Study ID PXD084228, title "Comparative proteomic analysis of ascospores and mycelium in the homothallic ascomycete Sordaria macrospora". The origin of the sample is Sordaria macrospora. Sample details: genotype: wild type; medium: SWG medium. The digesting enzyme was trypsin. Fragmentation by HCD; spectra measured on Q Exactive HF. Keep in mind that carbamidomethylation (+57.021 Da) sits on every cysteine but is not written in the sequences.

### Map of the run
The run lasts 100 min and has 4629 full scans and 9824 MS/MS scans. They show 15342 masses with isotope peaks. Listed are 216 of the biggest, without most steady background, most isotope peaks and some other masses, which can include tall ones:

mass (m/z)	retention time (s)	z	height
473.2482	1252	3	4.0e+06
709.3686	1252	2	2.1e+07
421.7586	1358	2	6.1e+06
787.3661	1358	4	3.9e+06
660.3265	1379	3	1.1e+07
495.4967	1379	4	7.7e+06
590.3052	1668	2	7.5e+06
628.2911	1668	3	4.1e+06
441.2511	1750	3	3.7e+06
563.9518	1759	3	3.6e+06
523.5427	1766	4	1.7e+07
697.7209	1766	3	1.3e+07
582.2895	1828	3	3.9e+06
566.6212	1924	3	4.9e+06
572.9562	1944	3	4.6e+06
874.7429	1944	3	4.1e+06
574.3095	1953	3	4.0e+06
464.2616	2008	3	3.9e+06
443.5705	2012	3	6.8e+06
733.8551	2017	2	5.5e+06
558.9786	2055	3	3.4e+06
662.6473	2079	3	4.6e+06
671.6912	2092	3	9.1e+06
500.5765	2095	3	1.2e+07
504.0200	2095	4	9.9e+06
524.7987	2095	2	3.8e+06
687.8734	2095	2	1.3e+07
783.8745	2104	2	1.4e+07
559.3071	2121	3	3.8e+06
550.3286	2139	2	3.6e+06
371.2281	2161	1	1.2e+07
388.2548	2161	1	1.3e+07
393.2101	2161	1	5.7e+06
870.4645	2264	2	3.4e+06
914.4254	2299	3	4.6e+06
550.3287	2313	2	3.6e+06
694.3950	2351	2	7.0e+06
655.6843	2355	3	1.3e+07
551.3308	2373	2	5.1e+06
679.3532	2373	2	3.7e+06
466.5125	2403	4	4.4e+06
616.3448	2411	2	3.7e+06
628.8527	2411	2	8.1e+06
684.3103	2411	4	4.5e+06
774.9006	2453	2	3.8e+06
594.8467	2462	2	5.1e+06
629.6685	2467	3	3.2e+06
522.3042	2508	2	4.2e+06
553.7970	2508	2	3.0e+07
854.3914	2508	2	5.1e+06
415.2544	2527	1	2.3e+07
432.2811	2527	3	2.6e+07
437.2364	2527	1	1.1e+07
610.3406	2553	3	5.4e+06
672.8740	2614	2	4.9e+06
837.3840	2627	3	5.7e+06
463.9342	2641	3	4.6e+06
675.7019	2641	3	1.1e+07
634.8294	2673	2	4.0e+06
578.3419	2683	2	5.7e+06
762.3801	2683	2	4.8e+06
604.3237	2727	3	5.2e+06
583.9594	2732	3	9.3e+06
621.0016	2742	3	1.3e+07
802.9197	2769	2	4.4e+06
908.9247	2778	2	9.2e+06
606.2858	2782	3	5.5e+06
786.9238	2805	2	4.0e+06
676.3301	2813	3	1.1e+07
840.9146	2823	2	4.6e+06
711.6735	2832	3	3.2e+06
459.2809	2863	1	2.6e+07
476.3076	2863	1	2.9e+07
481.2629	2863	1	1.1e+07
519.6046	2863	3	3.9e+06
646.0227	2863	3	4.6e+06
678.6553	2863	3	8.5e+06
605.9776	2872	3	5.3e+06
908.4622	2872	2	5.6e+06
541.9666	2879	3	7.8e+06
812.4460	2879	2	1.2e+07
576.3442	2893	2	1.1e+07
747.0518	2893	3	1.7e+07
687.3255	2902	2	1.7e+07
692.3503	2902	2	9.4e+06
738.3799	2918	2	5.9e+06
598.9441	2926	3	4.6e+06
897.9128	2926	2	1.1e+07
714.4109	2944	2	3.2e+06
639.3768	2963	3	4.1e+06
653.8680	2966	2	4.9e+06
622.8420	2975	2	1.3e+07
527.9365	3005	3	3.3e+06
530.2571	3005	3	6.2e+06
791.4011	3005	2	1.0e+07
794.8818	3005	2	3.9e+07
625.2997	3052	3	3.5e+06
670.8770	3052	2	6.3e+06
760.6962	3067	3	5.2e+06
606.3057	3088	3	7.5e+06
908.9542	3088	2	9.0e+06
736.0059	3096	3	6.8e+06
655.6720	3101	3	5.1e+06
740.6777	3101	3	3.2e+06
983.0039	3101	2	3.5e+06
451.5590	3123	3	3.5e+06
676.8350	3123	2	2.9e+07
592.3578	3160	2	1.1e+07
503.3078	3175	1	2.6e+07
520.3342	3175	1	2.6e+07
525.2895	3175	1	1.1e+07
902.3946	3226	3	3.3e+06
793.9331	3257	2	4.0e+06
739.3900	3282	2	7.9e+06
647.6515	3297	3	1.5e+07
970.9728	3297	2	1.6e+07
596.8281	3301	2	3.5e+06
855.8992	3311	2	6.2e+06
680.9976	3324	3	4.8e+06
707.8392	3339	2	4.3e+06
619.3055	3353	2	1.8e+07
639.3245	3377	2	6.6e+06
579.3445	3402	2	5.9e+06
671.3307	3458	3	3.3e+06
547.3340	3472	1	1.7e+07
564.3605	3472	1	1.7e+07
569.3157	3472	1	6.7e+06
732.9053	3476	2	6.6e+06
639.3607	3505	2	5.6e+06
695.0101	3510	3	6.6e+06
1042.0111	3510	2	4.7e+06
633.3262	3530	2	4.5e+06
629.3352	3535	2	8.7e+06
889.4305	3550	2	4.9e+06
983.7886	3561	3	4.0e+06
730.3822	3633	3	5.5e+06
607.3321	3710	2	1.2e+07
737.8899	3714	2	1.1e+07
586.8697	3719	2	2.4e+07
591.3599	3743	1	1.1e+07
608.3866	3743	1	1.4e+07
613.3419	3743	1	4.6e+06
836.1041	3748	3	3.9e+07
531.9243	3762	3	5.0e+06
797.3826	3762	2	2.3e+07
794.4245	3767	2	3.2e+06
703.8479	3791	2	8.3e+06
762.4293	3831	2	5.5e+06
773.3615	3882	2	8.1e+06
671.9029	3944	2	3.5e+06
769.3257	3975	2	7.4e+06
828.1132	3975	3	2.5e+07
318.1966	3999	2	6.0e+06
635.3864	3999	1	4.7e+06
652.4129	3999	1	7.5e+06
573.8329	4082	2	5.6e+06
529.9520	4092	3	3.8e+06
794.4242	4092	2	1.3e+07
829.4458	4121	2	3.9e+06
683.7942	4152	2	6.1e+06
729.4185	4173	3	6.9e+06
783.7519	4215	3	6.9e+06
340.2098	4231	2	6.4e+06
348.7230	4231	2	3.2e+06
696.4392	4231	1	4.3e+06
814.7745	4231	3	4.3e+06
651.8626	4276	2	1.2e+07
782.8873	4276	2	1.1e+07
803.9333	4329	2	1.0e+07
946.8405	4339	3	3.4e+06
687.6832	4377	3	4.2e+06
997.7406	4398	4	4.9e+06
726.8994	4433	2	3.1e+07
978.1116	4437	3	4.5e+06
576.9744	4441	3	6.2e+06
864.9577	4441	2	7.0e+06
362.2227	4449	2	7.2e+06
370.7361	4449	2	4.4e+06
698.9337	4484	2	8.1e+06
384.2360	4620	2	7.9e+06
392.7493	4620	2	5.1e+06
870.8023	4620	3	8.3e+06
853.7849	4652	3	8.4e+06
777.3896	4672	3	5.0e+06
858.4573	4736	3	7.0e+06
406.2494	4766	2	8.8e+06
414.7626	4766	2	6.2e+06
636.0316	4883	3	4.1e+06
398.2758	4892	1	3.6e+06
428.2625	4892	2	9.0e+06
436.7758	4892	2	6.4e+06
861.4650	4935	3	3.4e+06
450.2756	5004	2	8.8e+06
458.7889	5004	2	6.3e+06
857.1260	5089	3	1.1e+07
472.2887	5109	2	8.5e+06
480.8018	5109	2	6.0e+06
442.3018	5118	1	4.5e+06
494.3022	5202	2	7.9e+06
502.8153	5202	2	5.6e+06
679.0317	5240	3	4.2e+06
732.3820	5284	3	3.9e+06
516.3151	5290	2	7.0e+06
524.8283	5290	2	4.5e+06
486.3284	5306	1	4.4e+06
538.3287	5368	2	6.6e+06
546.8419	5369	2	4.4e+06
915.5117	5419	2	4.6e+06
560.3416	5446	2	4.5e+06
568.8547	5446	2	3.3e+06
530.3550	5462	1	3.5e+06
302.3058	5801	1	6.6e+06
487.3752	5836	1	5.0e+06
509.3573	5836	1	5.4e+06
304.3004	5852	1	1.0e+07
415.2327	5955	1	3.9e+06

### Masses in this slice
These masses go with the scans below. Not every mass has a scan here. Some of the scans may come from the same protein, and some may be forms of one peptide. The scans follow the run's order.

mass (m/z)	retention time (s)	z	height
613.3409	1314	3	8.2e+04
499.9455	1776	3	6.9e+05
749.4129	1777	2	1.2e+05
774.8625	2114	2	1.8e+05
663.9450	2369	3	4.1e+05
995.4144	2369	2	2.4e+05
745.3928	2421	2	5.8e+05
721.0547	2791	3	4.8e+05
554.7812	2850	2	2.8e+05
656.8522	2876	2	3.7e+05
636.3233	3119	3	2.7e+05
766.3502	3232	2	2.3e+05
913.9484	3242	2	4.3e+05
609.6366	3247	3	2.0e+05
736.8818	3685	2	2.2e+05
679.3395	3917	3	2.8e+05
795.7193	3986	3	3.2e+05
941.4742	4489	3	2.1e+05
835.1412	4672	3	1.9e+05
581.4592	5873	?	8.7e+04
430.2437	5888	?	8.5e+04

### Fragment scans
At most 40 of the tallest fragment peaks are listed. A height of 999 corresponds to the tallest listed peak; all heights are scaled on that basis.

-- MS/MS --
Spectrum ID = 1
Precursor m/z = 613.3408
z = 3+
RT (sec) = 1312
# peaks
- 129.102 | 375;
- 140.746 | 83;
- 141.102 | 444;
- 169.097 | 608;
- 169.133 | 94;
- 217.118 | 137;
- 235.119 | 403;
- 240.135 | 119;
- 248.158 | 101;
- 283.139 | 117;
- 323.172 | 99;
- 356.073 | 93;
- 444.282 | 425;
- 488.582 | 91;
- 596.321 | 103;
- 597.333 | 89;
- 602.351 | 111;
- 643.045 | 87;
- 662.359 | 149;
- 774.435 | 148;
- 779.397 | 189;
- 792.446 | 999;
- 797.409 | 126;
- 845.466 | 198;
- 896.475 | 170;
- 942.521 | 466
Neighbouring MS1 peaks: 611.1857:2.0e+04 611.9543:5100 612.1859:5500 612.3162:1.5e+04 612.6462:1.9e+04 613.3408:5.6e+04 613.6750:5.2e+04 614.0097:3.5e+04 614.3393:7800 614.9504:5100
Peptide call: EGIKPNASVPAATSAPVTK (0.90)
From: Histidine biosynthesis trifunctional protein (SMACR_02870, A0A8S8ZWA6)
Marked peaks: y1-H2O at 129.102, int(PAA) at 240.135, y2 at 248.158, int(PNA) at 283.139, y4 at 444.282, y6 at 602.351, b14++ at 662.359, y8 at 774.435, b8-H2O at 779.397, b8 at 797.409, y9 at 845.466, b9 at 896.475, y10 at 942.521

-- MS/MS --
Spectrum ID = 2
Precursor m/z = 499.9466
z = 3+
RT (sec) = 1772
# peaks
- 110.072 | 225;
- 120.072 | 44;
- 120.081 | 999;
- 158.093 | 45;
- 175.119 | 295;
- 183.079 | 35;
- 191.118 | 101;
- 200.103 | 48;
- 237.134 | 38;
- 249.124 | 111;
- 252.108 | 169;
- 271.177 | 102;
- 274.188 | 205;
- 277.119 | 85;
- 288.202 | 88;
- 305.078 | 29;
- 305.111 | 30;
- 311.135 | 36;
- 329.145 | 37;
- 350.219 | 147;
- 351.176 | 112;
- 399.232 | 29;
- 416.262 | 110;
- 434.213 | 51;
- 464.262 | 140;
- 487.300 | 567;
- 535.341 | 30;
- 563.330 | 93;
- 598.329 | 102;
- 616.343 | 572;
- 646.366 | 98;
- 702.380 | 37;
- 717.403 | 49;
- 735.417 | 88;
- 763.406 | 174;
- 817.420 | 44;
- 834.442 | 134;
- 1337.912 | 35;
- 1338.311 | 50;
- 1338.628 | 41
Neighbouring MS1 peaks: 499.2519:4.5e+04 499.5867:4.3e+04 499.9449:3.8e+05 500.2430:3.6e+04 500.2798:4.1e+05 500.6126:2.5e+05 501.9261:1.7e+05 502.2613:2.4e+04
Peptide call: LVHNVTAFEAQIR (0.99)
From: Elongation factor 1-alpha (SMACR_03426, A0A8S8ZCE2)
Marked peaks: imm(H) at 110.072, imm(F) at 120.081, y1-NH3 at 158.093, y1 at 175.119, int(AQ) at 200.103, int(VH) at 237.134, int(FE-CO) at 249.124, int(HN) at 252.108, y2-NH3 at 271.177, int(FE) at 277.119, y2 at 288.202, int(EAQ-H2O) at 311.135, int(EAQ) at 329.145, b3 at 350.219, int(VHN) at 351.176, y3-NH3 at 399.232, y3 at 416.262, b4 at 464.262, y4 at 487.300, b5 at 563.330, y5-H2O at 598.329, y5 at 616.343, b6-H2O at 646.366, b7-H2O at 717.403, b7 at 735.417, y6 at 763.406, y7-NH3 at 817.420, y7 at 834.442

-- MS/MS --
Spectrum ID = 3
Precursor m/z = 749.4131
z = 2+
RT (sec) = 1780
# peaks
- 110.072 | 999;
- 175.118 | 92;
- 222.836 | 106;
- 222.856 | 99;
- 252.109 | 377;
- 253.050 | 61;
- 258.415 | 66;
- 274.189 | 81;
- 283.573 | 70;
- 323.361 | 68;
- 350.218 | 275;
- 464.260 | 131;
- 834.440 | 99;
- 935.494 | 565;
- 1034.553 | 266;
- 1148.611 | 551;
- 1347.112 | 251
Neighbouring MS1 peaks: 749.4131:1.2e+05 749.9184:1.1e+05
The same neutral mass as scan 2, in a different charge state and at about the same time. Shared peaks include that scan's b3, b4, y1 and y7.
Peptide call: LVHNVTAFEAQIR (0.90)
From: Elongation factor 1-alpha (SMACR_03426, A0A8S8ZCE2)
Marked peaks: imm(H) at 110.072, y1 at 175.118, int(HN) at 252.109, b3 at 350.218, b4 at 464.260, y7 at 834.440, y8 at 935.494, y9 at 1034.553, y10 at 1148.611

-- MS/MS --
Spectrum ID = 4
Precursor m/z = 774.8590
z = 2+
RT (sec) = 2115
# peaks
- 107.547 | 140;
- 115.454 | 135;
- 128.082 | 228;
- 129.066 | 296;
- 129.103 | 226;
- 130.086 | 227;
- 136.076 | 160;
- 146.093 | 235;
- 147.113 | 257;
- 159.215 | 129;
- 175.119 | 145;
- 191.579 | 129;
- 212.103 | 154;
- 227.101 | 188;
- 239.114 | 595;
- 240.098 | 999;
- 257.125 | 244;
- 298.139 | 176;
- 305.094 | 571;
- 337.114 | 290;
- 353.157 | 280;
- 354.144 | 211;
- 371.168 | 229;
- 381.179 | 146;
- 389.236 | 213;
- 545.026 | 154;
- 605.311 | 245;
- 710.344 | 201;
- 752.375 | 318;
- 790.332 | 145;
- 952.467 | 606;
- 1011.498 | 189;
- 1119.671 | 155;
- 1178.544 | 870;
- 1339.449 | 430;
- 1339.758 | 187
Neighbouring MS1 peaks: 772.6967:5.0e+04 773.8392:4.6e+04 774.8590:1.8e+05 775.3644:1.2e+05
Peptide call: QQNPEAEFSELEK (0.90)
From: cysteine--tRNA ligase (SMACR_03362, A0A8S8ZV43)
Marked peaks: y1-H2O at 129.103, y1-NH3 at 130.086, y1 at 147.113, int(NP) at 212.103, int(PE) at 227.101, b2-H2O at 239.114, b2-NH3 at 240.098, b2 at 257.125, int(PEA) at 298.139, b3-H2O at 353.157, b3-NH3 at 354.144, b3 at 371.168, y3 at 389.236, y5 at 605.311, y6 at 752.375, y8 at 952.467, y10 at 1178.544

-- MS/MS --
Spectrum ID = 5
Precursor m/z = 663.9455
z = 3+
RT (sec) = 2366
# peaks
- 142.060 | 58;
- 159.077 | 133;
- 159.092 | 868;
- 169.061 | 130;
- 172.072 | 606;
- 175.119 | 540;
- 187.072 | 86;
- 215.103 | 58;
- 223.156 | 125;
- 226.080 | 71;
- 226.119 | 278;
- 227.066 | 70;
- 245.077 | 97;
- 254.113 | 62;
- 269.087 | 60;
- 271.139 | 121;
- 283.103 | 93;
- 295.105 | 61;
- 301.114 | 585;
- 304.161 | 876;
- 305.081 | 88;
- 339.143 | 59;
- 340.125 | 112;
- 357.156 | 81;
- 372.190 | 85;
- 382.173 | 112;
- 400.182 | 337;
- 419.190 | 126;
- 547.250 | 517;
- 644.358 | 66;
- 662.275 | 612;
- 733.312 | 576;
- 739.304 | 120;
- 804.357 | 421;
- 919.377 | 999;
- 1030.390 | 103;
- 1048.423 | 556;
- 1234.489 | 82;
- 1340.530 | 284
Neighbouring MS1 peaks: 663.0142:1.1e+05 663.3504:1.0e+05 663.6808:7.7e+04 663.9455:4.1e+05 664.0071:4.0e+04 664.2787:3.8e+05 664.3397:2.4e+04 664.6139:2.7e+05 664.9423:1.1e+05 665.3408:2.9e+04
Peptide call: [Acetyl]-SGNVQNNWEDAADQDER (0.99)
From: Elongation factor 1-alpha (SMACR_03426, A0A8S8ZCE2)
Marked peaks: a2 at 159.077, imm(W) at 159.092, b2-H2O at 169.061, int(GN) at 172.072, y1 at 175.119, b2 at 187.072, int(ED-H2O) at 227.066, int(ED) at 245.077, int(GNV) at 271.139, b3-H2O at 283.103, b3 at 301.114, y2 at 304.161, a4 at 372.190, b4-H2O at 382.173, b4 at 400.182, y3 at 419.190, y4 at 547.250, y5 at 662.275, y6 at 733.312, b7-NH3 at 739.304, y7 at 804.357, y8 at 919.377, y9 at 1048.423, y10 at 1234.489

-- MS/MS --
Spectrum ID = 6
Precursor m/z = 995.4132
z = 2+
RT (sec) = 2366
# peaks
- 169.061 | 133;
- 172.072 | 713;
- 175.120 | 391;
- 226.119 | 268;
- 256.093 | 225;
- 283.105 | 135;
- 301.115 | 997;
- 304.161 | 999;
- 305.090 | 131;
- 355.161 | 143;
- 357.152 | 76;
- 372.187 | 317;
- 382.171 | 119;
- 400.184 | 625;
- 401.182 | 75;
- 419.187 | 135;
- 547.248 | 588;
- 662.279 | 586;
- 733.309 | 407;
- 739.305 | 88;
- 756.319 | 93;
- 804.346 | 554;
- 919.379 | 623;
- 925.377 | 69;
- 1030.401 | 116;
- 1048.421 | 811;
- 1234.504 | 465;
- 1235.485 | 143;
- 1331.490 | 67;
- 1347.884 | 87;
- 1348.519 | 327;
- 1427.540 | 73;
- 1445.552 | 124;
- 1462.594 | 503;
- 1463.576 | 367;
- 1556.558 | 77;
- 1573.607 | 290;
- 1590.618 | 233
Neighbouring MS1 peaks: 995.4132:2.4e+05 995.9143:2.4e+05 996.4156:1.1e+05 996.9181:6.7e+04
Same neutral mass as scan 5, in a different charge state and at about the same time. Recurring here: that scan's y3, y4, y5, y6, y7, y8, y9 and y10.
Peptide call: [Acetyl]-SGNVQNNWEDAADQDER (0.99)
From: Elongation factor 1-alpha (SMACR_03426, A0A8S8ZCE2)
Marked peaks: b2-H2O at 169.061, int(GN) at 172.072, y1 at 175.120, b3-H2O at 283.105, b3 at 301.115, y2 at 304.161, int(QNN) at 357.152, a4 at 372.187, b4-H2O at 382.171, b4 at 400.184, y3-H2O at 401.182, y3 at 419.187, y4 at 547.248, y5 at 662.279, y6 at 733.309, b7-NH3 at 739.305, b7 at 756.319, y7 at 804.346, y8 at 919.379, b8-NH3 at 925.377, y9-H2O at 1030.401, y9 at 1048.421, y10 at 1234.504, y11-NH3 at 1331.490, y11 at 1348.519, y12-NH3 at 1445.552, y12 at 1462.594, y13-NH3 at 1573.607, y13 at 1590.618

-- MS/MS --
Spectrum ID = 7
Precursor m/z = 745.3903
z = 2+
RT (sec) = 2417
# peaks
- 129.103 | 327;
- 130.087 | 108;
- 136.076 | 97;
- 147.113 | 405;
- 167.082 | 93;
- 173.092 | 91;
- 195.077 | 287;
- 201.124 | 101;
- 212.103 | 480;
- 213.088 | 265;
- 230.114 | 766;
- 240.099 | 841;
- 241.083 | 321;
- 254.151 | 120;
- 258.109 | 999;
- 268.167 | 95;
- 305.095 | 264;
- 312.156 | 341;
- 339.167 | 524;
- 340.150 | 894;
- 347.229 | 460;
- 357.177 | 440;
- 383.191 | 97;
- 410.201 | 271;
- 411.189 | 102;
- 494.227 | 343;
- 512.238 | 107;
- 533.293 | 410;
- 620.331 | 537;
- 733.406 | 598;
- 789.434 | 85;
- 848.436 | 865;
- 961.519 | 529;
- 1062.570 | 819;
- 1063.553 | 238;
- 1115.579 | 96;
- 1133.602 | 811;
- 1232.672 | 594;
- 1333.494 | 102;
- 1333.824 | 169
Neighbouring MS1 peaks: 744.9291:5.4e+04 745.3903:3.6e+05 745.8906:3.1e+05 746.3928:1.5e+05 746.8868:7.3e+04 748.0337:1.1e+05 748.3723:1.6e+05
Peptide call: QEVATLDLSGESIK (0.99)
From: cysteine--tRNA ligase (SMACR_03362, A0A8S8ZV43)
Marked peaks: y1-H2O at 129.103, y1-NH3 at 130.087, y1 at 147.113, int(AT) at 173.092, int(LS) at 201.124, a2 at 230.114, b2-H2O at 240.099, b2-NH3 at 241.083, b2 at 258.109, b3-H2O at 339.167, b3-NH3 at 340.150, y3 at 347.229, b3 at 357.177, b4-H2O at 410.201, b4-NH3 at 411.189, b5-NH3 at 512.238, y5 at 533.293, y6 at 620.331, y7 at 733.406, y8 at 848.436, y9 at 961.519, y10 at 1062.570, y11 at 1133.602, y12 at 1232.672

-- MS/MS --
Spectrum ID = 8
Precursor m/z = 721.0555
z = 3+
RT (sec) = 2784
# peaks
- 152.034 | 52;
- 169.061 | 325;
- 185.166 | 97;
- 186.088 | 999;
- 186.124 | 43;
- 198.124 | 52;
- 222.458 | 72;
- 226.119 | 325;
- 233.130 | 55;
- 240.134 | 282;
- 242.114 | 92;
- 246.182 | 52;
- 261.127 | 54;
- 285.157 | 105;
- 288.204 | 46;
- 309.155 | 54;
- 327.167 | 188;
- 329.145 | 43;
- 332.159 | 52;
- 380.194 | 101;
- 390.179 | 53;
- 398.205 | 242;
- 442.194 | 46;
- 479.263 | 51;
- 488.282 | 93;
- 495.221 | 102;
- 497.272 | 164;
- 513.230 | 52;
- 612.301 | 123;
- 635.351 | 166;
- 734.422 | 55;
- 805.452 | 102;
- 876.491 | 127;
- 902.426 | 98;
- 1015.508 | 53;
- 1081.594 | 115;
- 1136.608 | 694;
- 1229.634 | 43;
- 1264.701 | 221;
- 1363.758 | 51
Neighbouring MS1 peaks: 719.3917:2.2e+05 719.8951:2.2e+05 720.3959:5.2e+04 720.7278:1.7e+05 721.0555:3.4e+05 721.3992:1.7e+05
Peptide call: ANVDPQTAVKPYAAVFNQVK with an M+1 precursor (0.98)
From: cysteine--tRNA ligase (SMACR_03362, A0A8S8ZV43)
Marked peaks: b2-NH3 at 169.061, b2 at 186.088, int(PQ-CO) at 198.124, int(PQ) at 226.119, y2 at 246.182, b3 at 285.157, int(PQT-H2O) at 309.155, int(PQT) at 327.167, int(NVD) at 329.145, int(PYA) at 332.159, int(FNQ) at 390.179, int(PQTA) at 398.205, int(DPQT) at 442.194, y4 at 488.282, int(PQTAV) at 497.272, y5 at 635.351, y6 at 734.422, y7 at 805.452, y8 at 876.491, y10 at 1136.608, y11 at 1264.701, y12 at 1363.758

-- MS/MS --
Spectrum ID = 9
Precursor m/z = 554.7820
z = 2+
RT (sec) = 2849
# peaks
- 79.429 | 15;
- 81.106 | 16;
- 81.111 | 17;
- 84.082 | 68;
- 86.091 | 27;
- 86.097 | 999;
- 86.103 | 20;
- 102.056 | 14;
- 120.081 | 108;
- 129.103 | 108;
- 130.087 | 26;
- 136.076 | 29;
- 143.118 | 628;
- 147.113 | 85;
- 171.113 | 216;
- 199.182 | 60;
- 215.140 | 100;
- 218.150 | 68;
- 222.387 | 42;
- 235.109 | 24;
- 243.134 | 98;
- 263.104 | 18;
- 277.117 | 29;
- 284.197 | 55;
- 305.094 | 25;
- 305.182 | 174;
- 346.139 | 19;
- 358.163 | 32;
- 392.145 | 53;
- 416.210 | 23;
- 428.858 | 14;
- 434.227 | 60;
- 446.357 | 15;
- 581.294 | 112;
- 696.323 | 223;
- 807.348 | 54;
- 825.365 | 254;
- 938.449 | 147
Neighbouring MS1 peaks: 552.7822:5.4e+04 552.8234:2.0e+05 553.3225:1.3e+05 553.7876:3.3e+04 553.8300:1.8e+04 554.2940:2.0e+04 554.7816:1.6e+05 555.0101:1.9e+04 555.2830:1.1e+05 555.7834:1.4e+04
Peptide call: GLLEDFESAK (0.99)
From: cysteine--tRNA ligase (SMACR_03362, A0A8S8ZV43)
Marked peaks: imm(K-NH3) at 84.082, imm(L/I) at 86.097, imm(E) at 102.056, imm(F) at 120.081, y1-H2O at 129.103, y1-NH3 at 130.087, a2 at 143.118, y1 at 147.113, b2 at 171.113, int(LE-CO) at 215.140, y2 at 218.150, int(DF-CO) at 235.109, int(LE) at 243.134, int(DF) at 263.104, int(FE) at 277.117, b3 at 284.197, y3 at 305.182, int(LED) at 358.163, int(EDF) at 392.145, y4-H2O at 416.210, y4 at 434.227, y5 at 581.294, y6 at 696.323, y7-H2O at 807.348, y7 at 825.365, y8 at 938.449

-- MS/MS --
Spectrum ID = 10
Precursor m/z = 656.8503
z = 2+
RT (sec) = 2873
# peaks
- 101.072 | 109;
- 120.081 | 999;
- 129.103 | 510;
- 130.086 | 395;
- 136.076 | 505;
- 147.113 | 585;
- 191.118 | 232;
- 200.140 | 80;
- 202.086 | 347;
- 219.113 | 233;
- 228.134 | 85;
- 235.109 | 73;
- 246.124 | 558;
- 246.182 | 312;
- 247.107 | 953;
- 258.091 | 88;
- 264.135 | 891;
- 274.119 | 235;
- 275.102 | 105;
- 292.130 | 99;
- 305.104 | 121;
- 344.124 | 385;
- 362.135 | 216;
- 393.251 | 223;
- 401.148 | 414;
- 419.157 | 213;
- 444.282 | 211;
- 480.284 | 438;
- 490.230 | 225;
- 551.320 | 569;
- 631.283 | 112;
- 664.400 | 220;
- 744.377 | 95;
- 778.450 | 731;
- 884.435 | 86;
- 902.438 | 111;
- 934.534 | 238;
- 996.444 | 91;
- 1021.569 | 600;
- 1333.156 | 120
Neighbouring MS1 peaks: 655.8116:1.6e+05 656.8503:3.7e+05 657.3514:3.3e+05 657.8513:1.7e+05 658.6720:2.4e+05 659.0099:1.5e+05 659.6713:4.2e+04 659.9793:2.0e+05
Peptide call: QYSGVNLASFVK (0.99)
From: Histidine biosynthesis trifunctional protein (SMACR_02870, A0A8S8ZWA6)
Marked peaks: a1 at 101.072, imm(F) at 120.081, y1-H2O at 129.103, y1-NH3 at 130.086, imm(Y) at 136.076, y1 at 147.113, int(NL-CO) at 200.140, int(NL) at 228.134, int(SF) at 235.109, y2 at 246.182, a2 at 264.135, b2-H2O at 274.119, b2-NH3 at 275.102, b2 at 292.130, b3-NH3 at 362.135, y3 at 393.251, b4-NH3 at 419.157, y4 at 480.284, y5 at 551.320, b6-H2O at 631.283, y6 at 664.400, y7 at 778.450, b9-H2O at 902.438, y9 at 934.534, y10 at 1021.569

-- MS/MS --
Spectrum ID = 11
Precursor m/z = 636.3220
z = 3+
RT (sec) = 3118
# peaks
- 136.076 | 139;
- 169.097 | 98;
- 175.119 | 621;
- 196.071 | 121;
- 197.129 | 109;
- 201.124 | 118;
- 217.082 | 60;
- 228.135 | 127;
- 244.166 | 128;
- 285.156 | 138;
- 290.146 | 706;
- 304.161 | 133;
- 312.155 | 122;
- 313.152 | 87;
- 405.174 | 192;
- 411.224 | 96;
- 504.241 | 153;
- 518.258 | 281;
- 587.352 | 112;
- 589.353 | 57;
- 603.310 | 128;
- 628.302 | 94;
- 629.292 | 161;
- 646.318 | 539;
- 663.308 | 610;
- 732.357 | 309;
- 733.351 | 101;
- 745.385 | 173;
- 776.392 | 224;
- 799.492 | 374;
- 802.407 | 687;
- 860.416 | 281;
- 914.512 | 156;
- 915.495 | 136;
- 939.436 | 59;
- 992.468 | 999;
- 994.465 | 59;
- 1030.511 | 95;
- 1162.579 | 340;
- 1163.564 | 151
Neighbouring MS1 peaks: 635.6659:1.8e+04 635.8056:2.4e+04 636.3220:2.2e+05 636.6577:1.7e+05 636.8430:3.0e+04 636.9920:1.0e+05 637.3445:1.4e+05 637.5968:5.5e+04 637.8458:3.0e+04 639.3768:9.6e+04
Peptide call: IRDYDLTDLGVQLDDR (0.99)
From: cysteine--tRNA ligase (SMACR_03362, A0A8S8ZV43)
Marked peaks: imm(Y) at 136.076, y1 at 175.119, int(TD) at 217.082, int(VQ) at 228.135, int(GVQ) at 285.156, y2 at 290.146, y3 at 405.174, y4 at 518.258, y5-H2O at 628.302, y5-NH3 at 629.292, y5 at 646.318, b5 at 663.308, y6 at 745.385, b6 at 776.392, y7 at 802.407, b7-NH3 at 860.416, y8 at 915.495, b8 at 992.468, y9 at 1030.511, b10 at 1162.579

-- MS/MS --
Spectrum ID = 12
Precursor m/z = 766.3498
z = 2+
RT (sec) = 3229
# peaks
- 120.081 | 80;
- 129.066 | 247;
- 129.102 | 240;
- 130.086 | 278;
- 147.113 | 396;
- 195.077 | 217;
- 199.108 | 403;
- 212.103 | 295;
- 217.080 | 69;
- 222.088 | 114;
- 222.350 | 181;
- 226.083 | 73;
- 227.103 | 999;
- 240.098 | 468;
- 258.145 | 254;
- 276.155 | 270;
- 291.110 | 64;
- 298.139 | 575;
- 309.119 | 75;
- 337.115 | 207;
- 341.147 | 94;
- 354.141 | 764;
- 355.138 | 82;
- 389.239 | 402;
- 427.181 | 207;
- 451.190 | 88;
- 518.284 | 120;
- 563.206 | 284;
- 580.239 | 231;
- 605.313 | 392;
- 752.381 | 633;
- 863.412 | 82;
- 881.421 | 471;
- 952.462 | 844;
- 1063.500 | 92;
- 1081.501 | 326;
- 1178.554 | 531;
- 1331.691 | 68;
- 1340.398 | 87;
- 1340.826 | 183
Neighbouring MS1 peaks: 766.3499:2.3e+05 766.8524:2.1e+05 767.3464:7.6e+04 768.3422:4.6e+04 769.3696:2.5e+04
Relative to scan 4, this peptide measures about 17.02 Da lighter. The peaks in common include that scan's y1, y3, y5, y6, y8 and y10. Moved by the same mass: scan 4's b3 to 354.141.
Peptide call: [Gln->pyro-Glu]-QQNPEAEFSELEK (0.99)
From: cysteine--tRNA ligase (SMACR_03362, A0A8S8ZV43)
Marked peaks: imm(F) at 120.081, y1-H2O at 129.102, y1-NH3 at 130.086, y1 at 147.113, int(PE-CO) at 199.108, a2 at 212.103, int(SE) at 217.080, b2-H2O at 222.088, int(PE) at 227.103, b2 at 240.098, y2-H2O at 258.145, y2 at 276.155, int(PEA) at 298.139, b3-NH3 at 337.115, int(NPE) at 341.147, b3 at 354.141, y3 at 389.239, int(PEAE) at 427.181, b4 at 451.190, y4 at 518.284, b5-NH3 at 563.206, b5 at 580.239, y5 at 605.313, y6 at 752.381, y7-H2O at 863.412, y7 at 881.421, y8 at 952.462, y9-H2O at 1063.500, y9 at 1081.501, y10 at 1178.554

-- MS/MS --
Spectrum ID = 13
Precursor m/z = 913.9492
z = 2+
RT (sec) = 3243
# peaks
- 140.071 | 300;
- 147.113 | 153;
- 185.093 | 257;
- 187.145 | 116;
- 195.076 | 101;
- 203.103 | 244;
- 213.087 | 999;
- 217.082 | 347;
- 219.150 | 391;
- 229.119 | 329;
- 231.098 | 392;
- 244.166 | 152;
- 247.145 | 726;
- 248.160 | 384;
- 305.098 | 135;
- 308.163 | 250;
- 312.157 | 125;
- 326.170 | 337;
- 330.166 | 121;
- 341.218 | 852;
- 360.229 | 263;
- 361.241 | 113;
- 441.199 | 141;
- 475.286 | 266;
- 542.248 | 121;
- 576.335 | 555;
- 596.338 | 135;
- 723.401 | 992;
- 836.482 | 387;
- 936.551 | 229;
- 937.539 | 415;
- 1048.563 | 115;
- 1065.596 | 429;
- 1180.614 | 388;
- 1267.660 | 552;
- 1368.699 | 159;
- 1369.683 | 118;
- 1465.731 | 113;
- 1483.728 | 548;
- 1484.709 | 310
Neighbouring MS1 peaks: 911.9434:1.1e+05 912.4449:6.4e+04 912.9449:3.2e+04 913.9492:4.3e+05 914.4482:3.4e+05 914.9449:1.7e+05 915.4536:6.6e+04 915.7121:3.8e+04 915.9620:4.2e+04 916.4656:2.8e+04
Peptide call: ETIDTSDQTIFTNLTK (0.90)
From: cysteine--tRNA ligase (SMACR_03362, A0A8S8ZV43)
Marked peaks: y1 at 147.113, a2 at 203.103, b2-H2O at 213.087, int(DT) at 217.082, int(ID) at 229.119, b2 at 231.098, y2 at 248.160, int(TID-H2O) at 312.157, b3-H2O at 326.170, int(TID) at 330.166, y3 at 361.241, b4-H2O at 441.199, y4 at 475.286, b5-H2O at 542.248, y5 at 576.335, y6 at 723.401, y7 at 836.482, y8 at 937.539, y9-NH3 at 1048.563, y9 at 1065.596, y10 at 1180.614, y11 at 1267.660, y12 at 1368.699, y13-H2O at 1465.731, y13 at 1483.728

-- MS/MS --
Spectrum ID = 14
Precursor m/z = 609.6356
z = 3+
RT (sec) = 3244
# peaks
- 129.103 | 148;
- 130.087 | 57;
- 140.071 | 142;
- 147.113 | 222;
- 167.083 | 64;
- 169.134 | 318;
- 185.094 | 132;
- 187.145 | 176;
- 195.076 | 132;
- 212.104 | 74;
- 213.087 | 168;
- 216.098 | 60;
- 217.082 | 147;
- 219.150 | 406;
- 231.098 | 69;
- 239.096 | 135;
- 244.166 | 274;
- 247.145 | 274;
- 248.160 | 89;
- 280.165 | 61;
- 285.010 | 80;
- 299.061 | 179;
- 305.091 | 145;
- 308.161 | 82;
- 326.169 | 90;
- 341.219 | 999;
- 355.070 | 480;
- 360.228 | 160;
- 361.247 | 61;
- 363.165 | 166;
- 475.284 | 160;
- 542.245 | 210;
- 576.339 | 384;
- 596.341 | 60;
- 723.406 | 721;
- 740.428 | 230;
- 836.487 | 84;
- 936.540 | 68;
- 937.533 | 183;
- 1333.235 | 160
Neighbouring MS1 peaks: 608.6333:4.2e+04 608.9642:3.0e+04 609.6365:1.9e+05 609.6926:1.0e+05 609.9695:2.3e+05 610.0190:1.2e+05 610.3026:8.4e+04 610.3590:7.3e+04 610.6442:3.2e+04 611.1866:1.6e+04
The same neutral mass as scan 13, in a different charge state and at about the same time. Recurring here: that scan's y1, y2, y3, y4, y5, y6, y7 and y8.
Peptide call: ETIDTSDQTIFTNLTK (0.90)
From: cysteine--tRNA ligase (SMACR_03362, A0A8S8ZV43)
Marked peaks: y1-H2O at 129.103, y1-NH3 at 130.087, y1 at 147.113, b2-H2O at 213.087, b2 at 231.098, y2 at 248.160, b3-H2O at 326.169, y3 at 361.247, int(FTN) at 363.165, y4 at 475.284, b5-H2O at 542.245, y5 at 576.339, y6 at 723.406, y7 at 836.487, y8 at 937.533

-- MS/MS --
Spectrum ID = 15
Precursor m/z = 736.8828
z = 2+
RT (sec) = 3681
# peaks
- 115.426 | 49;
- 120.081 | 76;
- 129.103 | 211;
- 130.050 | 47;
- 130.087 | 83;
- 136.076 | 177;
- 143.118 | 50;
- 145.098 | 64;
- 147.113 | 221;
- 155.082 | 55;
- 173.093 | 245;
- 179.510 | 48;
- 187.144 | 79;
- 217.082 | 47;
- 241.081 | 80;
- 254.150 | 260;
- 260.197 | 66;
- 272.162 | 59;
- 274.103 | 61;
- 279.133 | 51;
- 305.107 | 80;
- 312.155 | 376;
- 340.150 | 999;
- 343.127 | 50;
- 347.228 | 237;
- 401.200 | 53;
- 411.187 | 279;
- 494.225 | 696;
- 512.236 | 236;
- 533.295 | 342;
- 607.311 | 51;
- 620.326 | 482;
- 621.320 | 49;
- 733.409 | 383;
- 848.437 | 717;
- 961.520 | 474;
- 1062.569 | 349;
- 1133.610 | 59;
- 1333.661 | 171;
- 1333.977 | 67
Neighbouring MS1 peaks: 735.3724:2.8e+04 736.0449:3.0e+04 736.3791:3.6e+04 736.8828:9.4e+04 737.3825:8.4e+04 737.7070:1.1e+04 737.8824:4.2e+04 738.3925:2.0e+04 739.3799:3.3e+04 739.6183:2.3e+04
Against scan 7, the neutral mass is about 17.02 Da lighter. The peaks in common include scan 7's y3, y5, y6, y7, y8, y9, y10 and y11.
Peptide call: [Gln->pyro-Glu]-QEVATLDLSGESIK (0.99)
From: cysteine--tRNA ligase (SMACR_03362, A0A8S8ZV43)
Marked peaks: y1-H2O at 129.103, y1-NH3 at 130.087, int(AT-CO) at 145.098, y1 at 147.113, int(AT-H2O) at 155.082, int(AT) at 173.093, int(ES) at 217.082, b2 at 241.081, int(VAT-H2O) at 254.150, y2 at 260.197, int(VAT) at 272.162, int(SGE) at 274.103, a3 at 312.155, b3 at 340.150, y3 at 347.228, int(EVAT) at 401.200, b4 at 411.187, b5-H2O at 494.225, b5 at 512.236, y5 at 533.295, b6-H2O at 607.311, y6 at 620.326, y7 at 733.409, y8 at 848.437, y9 at 961.520, y10 at 1062.569, y11 at 1133.610

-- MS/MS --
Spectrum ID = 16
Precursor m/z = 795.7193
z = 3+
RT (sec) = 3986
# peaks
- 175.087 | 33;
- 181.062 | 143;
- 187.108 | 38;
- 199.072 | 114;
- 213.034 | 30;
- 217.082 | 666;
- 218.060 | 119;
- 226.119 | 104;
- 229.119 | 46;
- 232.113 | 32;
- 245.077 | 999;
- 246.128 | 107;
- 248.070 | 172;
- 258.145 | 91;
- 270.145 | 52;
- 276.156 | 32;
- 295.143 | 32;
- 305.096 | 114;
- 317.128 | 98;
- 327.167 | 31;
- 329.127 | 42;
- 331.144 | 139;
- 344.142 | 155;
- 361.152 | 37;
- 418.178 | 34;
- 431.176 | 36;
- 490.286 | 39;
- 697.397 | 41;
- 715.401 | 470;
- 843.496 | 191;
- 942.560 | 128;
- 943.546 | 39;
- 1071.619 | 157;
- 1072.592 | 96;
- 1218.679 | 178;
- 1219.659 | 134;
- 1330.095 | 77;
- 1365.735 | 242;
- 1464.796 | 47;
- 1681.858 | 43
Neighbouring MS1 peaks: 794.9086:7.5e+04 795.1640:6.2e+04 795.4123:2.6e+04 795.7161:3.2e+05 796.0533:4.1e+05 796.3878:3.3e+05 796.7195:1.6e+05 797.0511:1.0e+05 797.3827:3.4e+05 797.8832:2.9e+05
Peptide call: DEVSCLGCVFFEVKPQTLEK (0.99)
From: Histidine biosynthesis trifunctional protein (SMACR_02870, A0A8S8ZWA6)
Marked peaks: int(VS) at 187.108, a2 at 217.082, int(GC) at 218.060, int(PQ) at 226.119, int(EV) at 229.119, b2 at 245.077, int(SC) at 248.070, y2-H2O at 258.145, y2 at 276.156, int(FF) at 295.143, int(GCV) at 317.128, int(PQT) at 327.167, int(CLG) at 331.144, b3 at 344.142, int(SCL) at 361.152, b4 at 431.176, y4 at 490.286, y6-H2O at 697.397, y6 at 715.401, y7 at 843.496, y8 at 942.560, y9 at 1071.619, y10 at 1218.679, y11 at 1365.735, y12 at 1464.796, y14 at 1681.858

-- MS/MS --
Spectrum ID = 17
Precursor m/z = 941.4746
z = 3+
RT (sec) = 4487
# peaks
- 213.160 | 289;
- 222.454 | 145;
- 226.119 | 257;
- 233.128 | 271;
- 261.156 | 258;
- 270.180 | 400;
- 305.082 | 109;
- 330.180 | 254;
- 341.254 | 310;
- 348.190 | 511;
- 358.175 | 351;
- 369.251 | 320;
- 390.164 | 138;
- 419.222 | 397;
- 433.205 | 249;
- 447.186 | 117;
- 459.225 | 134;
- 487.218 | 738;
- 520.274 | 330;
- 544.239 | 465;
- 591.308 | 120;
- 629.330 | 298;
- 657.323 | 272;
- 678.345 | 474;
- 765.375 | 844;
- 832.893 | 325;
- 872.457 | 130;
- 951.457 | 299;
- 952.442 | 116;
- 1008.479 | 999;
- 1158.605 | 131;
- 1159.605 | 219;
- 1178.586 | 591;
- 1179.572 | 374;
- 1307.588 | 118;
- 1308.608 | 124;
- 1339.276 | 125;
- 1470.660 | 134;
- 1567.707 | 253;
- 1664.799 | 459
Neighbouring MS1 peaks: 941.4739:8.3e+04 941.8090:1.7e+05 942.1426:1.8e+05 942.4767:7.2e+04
Peptide call: IVGVFGLDASAQPPYEGLGWSSATASNK (0.99)
From: cysteine--tRNA ligase (SMACR_03362, A0A8S8ZV43)
Marked peaks: b2 at 213.160, int(QP) at 226.119, y2 at 261.156, b3 at 270.180, y3-H2O at 330.180, a4 at 341.254, y3 at 348.190, int(PPY) at 358.175, b4 at 369.251, int(PYE) at 390.164, y4 at 419.222, int(FGLD) at 433.205, int(PYEG) at 447.186, int(PPYE) at 487.218, y5 at 520.274, int(PPYEG) at 544.239, y6 at 591.308, int(PPYEGL) at 657.323, y7 at 678.345, y8 at 765.375, y16++ at 832.893, y9 at 951.457, y10 at 1008.479, b12 at 1158.605, y12 at 1178.586, y16 at 1664.799

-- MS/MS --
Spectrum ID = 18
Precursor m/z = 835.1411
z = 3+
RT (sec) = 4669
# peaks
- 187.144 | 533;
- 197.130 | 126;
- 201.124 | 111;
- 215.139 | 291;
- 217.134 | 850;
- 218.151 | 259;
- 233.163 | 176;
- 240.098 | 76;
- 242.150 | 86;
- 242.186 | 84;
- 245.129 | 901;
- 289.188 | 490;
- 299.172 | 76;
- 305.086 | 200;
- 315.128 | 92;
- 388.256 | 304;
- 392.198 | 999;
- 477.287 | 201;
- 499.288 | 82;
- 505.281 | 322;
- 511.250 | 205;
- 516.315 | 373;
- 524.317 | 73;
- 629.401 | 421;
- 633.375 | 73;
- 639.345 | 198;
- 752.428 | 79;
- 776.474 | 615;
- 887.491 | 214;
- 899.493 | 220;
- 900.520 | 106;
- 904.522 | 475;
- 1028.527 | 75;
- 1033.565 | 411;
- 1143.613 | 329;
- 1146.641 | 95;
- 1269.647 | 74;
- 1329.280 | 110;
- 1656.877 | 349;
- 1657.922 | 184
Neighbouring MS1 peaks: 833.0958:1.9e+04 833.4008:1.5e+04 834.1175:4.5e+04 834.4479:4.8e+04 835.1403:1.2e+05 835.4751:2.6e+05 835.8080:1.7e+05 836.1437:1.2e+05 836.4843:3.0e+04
Peptide call: ITPFFIKPVAGADLEQFIQVAAK (0.99)
From: Histidine biosynthesis trifunctional protein (SMACR_02870, A0A8S8ZWA6)
Marked peaks: a2 at 187.144, b2-H2O at 197.130, y2-NH3 at 201.124, b2 at 215.139, int(PF-CO) at 217.134, y2 at 218.151, int(IQ) at 242.150, int(IK) at 242.186, int(PF) at 245.129, y3 at 289.188, int(QVA) at 299.172, int(AGAD) at 315.128, y4 at 388.256, int(PFF) at 392.198, y5-NH3 at 499.288, int(PFFI) at 505.281, int(PVAGAD) at 511.250, y5 at 516.315, y6 at 629.401, int(PFFIK) at 633.375, y7 at 776.474, y8-NH3 at 887.491, y8 at 904.522, y9 at 1033.565, b21++ at 1143.613, y10 at 1146.641, y16 at 1656.877

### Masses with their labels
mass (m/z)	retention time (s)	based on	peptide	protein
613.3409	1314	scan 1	EGIKPNASVPAATSAPVTK	Histidine biosynthesis trifunctional protein (A0A8S8ZWA6)
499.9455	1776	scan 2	LVHNVTAFEAQIR	Elongation factor 1-alpha (A0A8S8ZCE2)
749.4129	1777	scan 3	LVHNVTAFEAQIR	Elongation factor 1-alpha (A0A8S8ZCE2)
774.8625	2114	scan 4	QQNPEAEFSELEK	cysteine--tRNA ligase (A0A8S8ZV43)
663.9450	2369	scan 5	[Acetyl]-SGNVQNNWEDAADQDER	Elongation factor 1-alpha (A0A8S8ZCE2)
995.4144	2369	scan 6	[Acetyl]-SGNVQNNWEDAADQDER	Elongation factor 1-alpha (A0A8S8ZCE2)
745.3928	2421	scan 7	QEVATLDLSGESIK	cysteine--tRNA ligase (A0A8S8ZV43)
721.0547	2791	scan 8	ANVDPQTAVKPYAAVFNQVK with an M+1 precursor	cysteine--tRNA ligase (A0A8S8ZV43)
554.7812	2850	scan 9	GLLEDFESAK	cysteine--tRNA ligase (A0A8S8ZV43)
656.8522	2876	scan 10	QYSGVNLASFVK	Histidine biosynthesis trifunctional protein (A0A8S8ZWA6)
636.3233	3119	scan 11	IRDYDLTDLGVQLDDR	cysteine--tRNA ligase (A0A8S8ZV43)
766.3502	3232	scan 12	[Gln->pyro-Glu]-QQNPEAEFSELEK	cysteine--tRNA ligase (A0A8S8ZV43)
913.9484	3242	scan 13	ETIDTSDQTIFTNLTK	cysteine--tRNA ligase (A0A8S8ZV43)
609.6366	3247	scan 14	ETIDTSDQTIFTNLTK	cysteine--tRNA ligase (A0A8S8ZV43)
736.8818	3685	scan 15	[Gln->pyro-Glu]-QEVATLDLSGESIK	cysteine--tRNA ligase (A0A8S8ZV43)
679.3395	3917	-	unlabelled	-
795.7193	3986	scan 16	DEVSCLGCVFFEVKPQTLEK	Histidine biosynthesis trifunctional protein (A0A8S8ZWA6)
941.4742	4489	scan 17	IVGVFGLDASAQPPYEGLGWSSATASNK	cysteine--tRNA ligase (A0A8S8ZV43)
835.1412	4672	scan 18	ITPFFIKPVAGADLEQFIQVAAK	Histidine biosynthesis trifunctional protein (A0A8S8ZWA6)
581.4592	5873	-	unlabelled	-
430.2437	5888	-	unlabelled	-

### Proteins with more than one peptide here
- Scans 1, 10, 16 and 18: 4 peptides of Histidine biosynthesis trifunctional protein (SMACR_02870, A0A8S8ZWA6). These scans cover residues 29-48, 147-169, 401-419 and 813-824 of its 870 residues.
- Scans 2, 3, 5 and 6: 2 peptides of Elongation factor 1-alpha (SMACR_03426, A0A8S8ZCE2). These scans cover residues 2-18 and 616-628 of its 733 residues.
- Scans 4, 7, 8, 9, 11, 12, 13, 14, 15 and 17: 7 peptides of cysteine--tRNA ligase (SMACR_03362, A0A8S8ZV43). These scans cover residues 248-263, 540-549, 600-661, 666-678 and 728-743 of its 856 residues.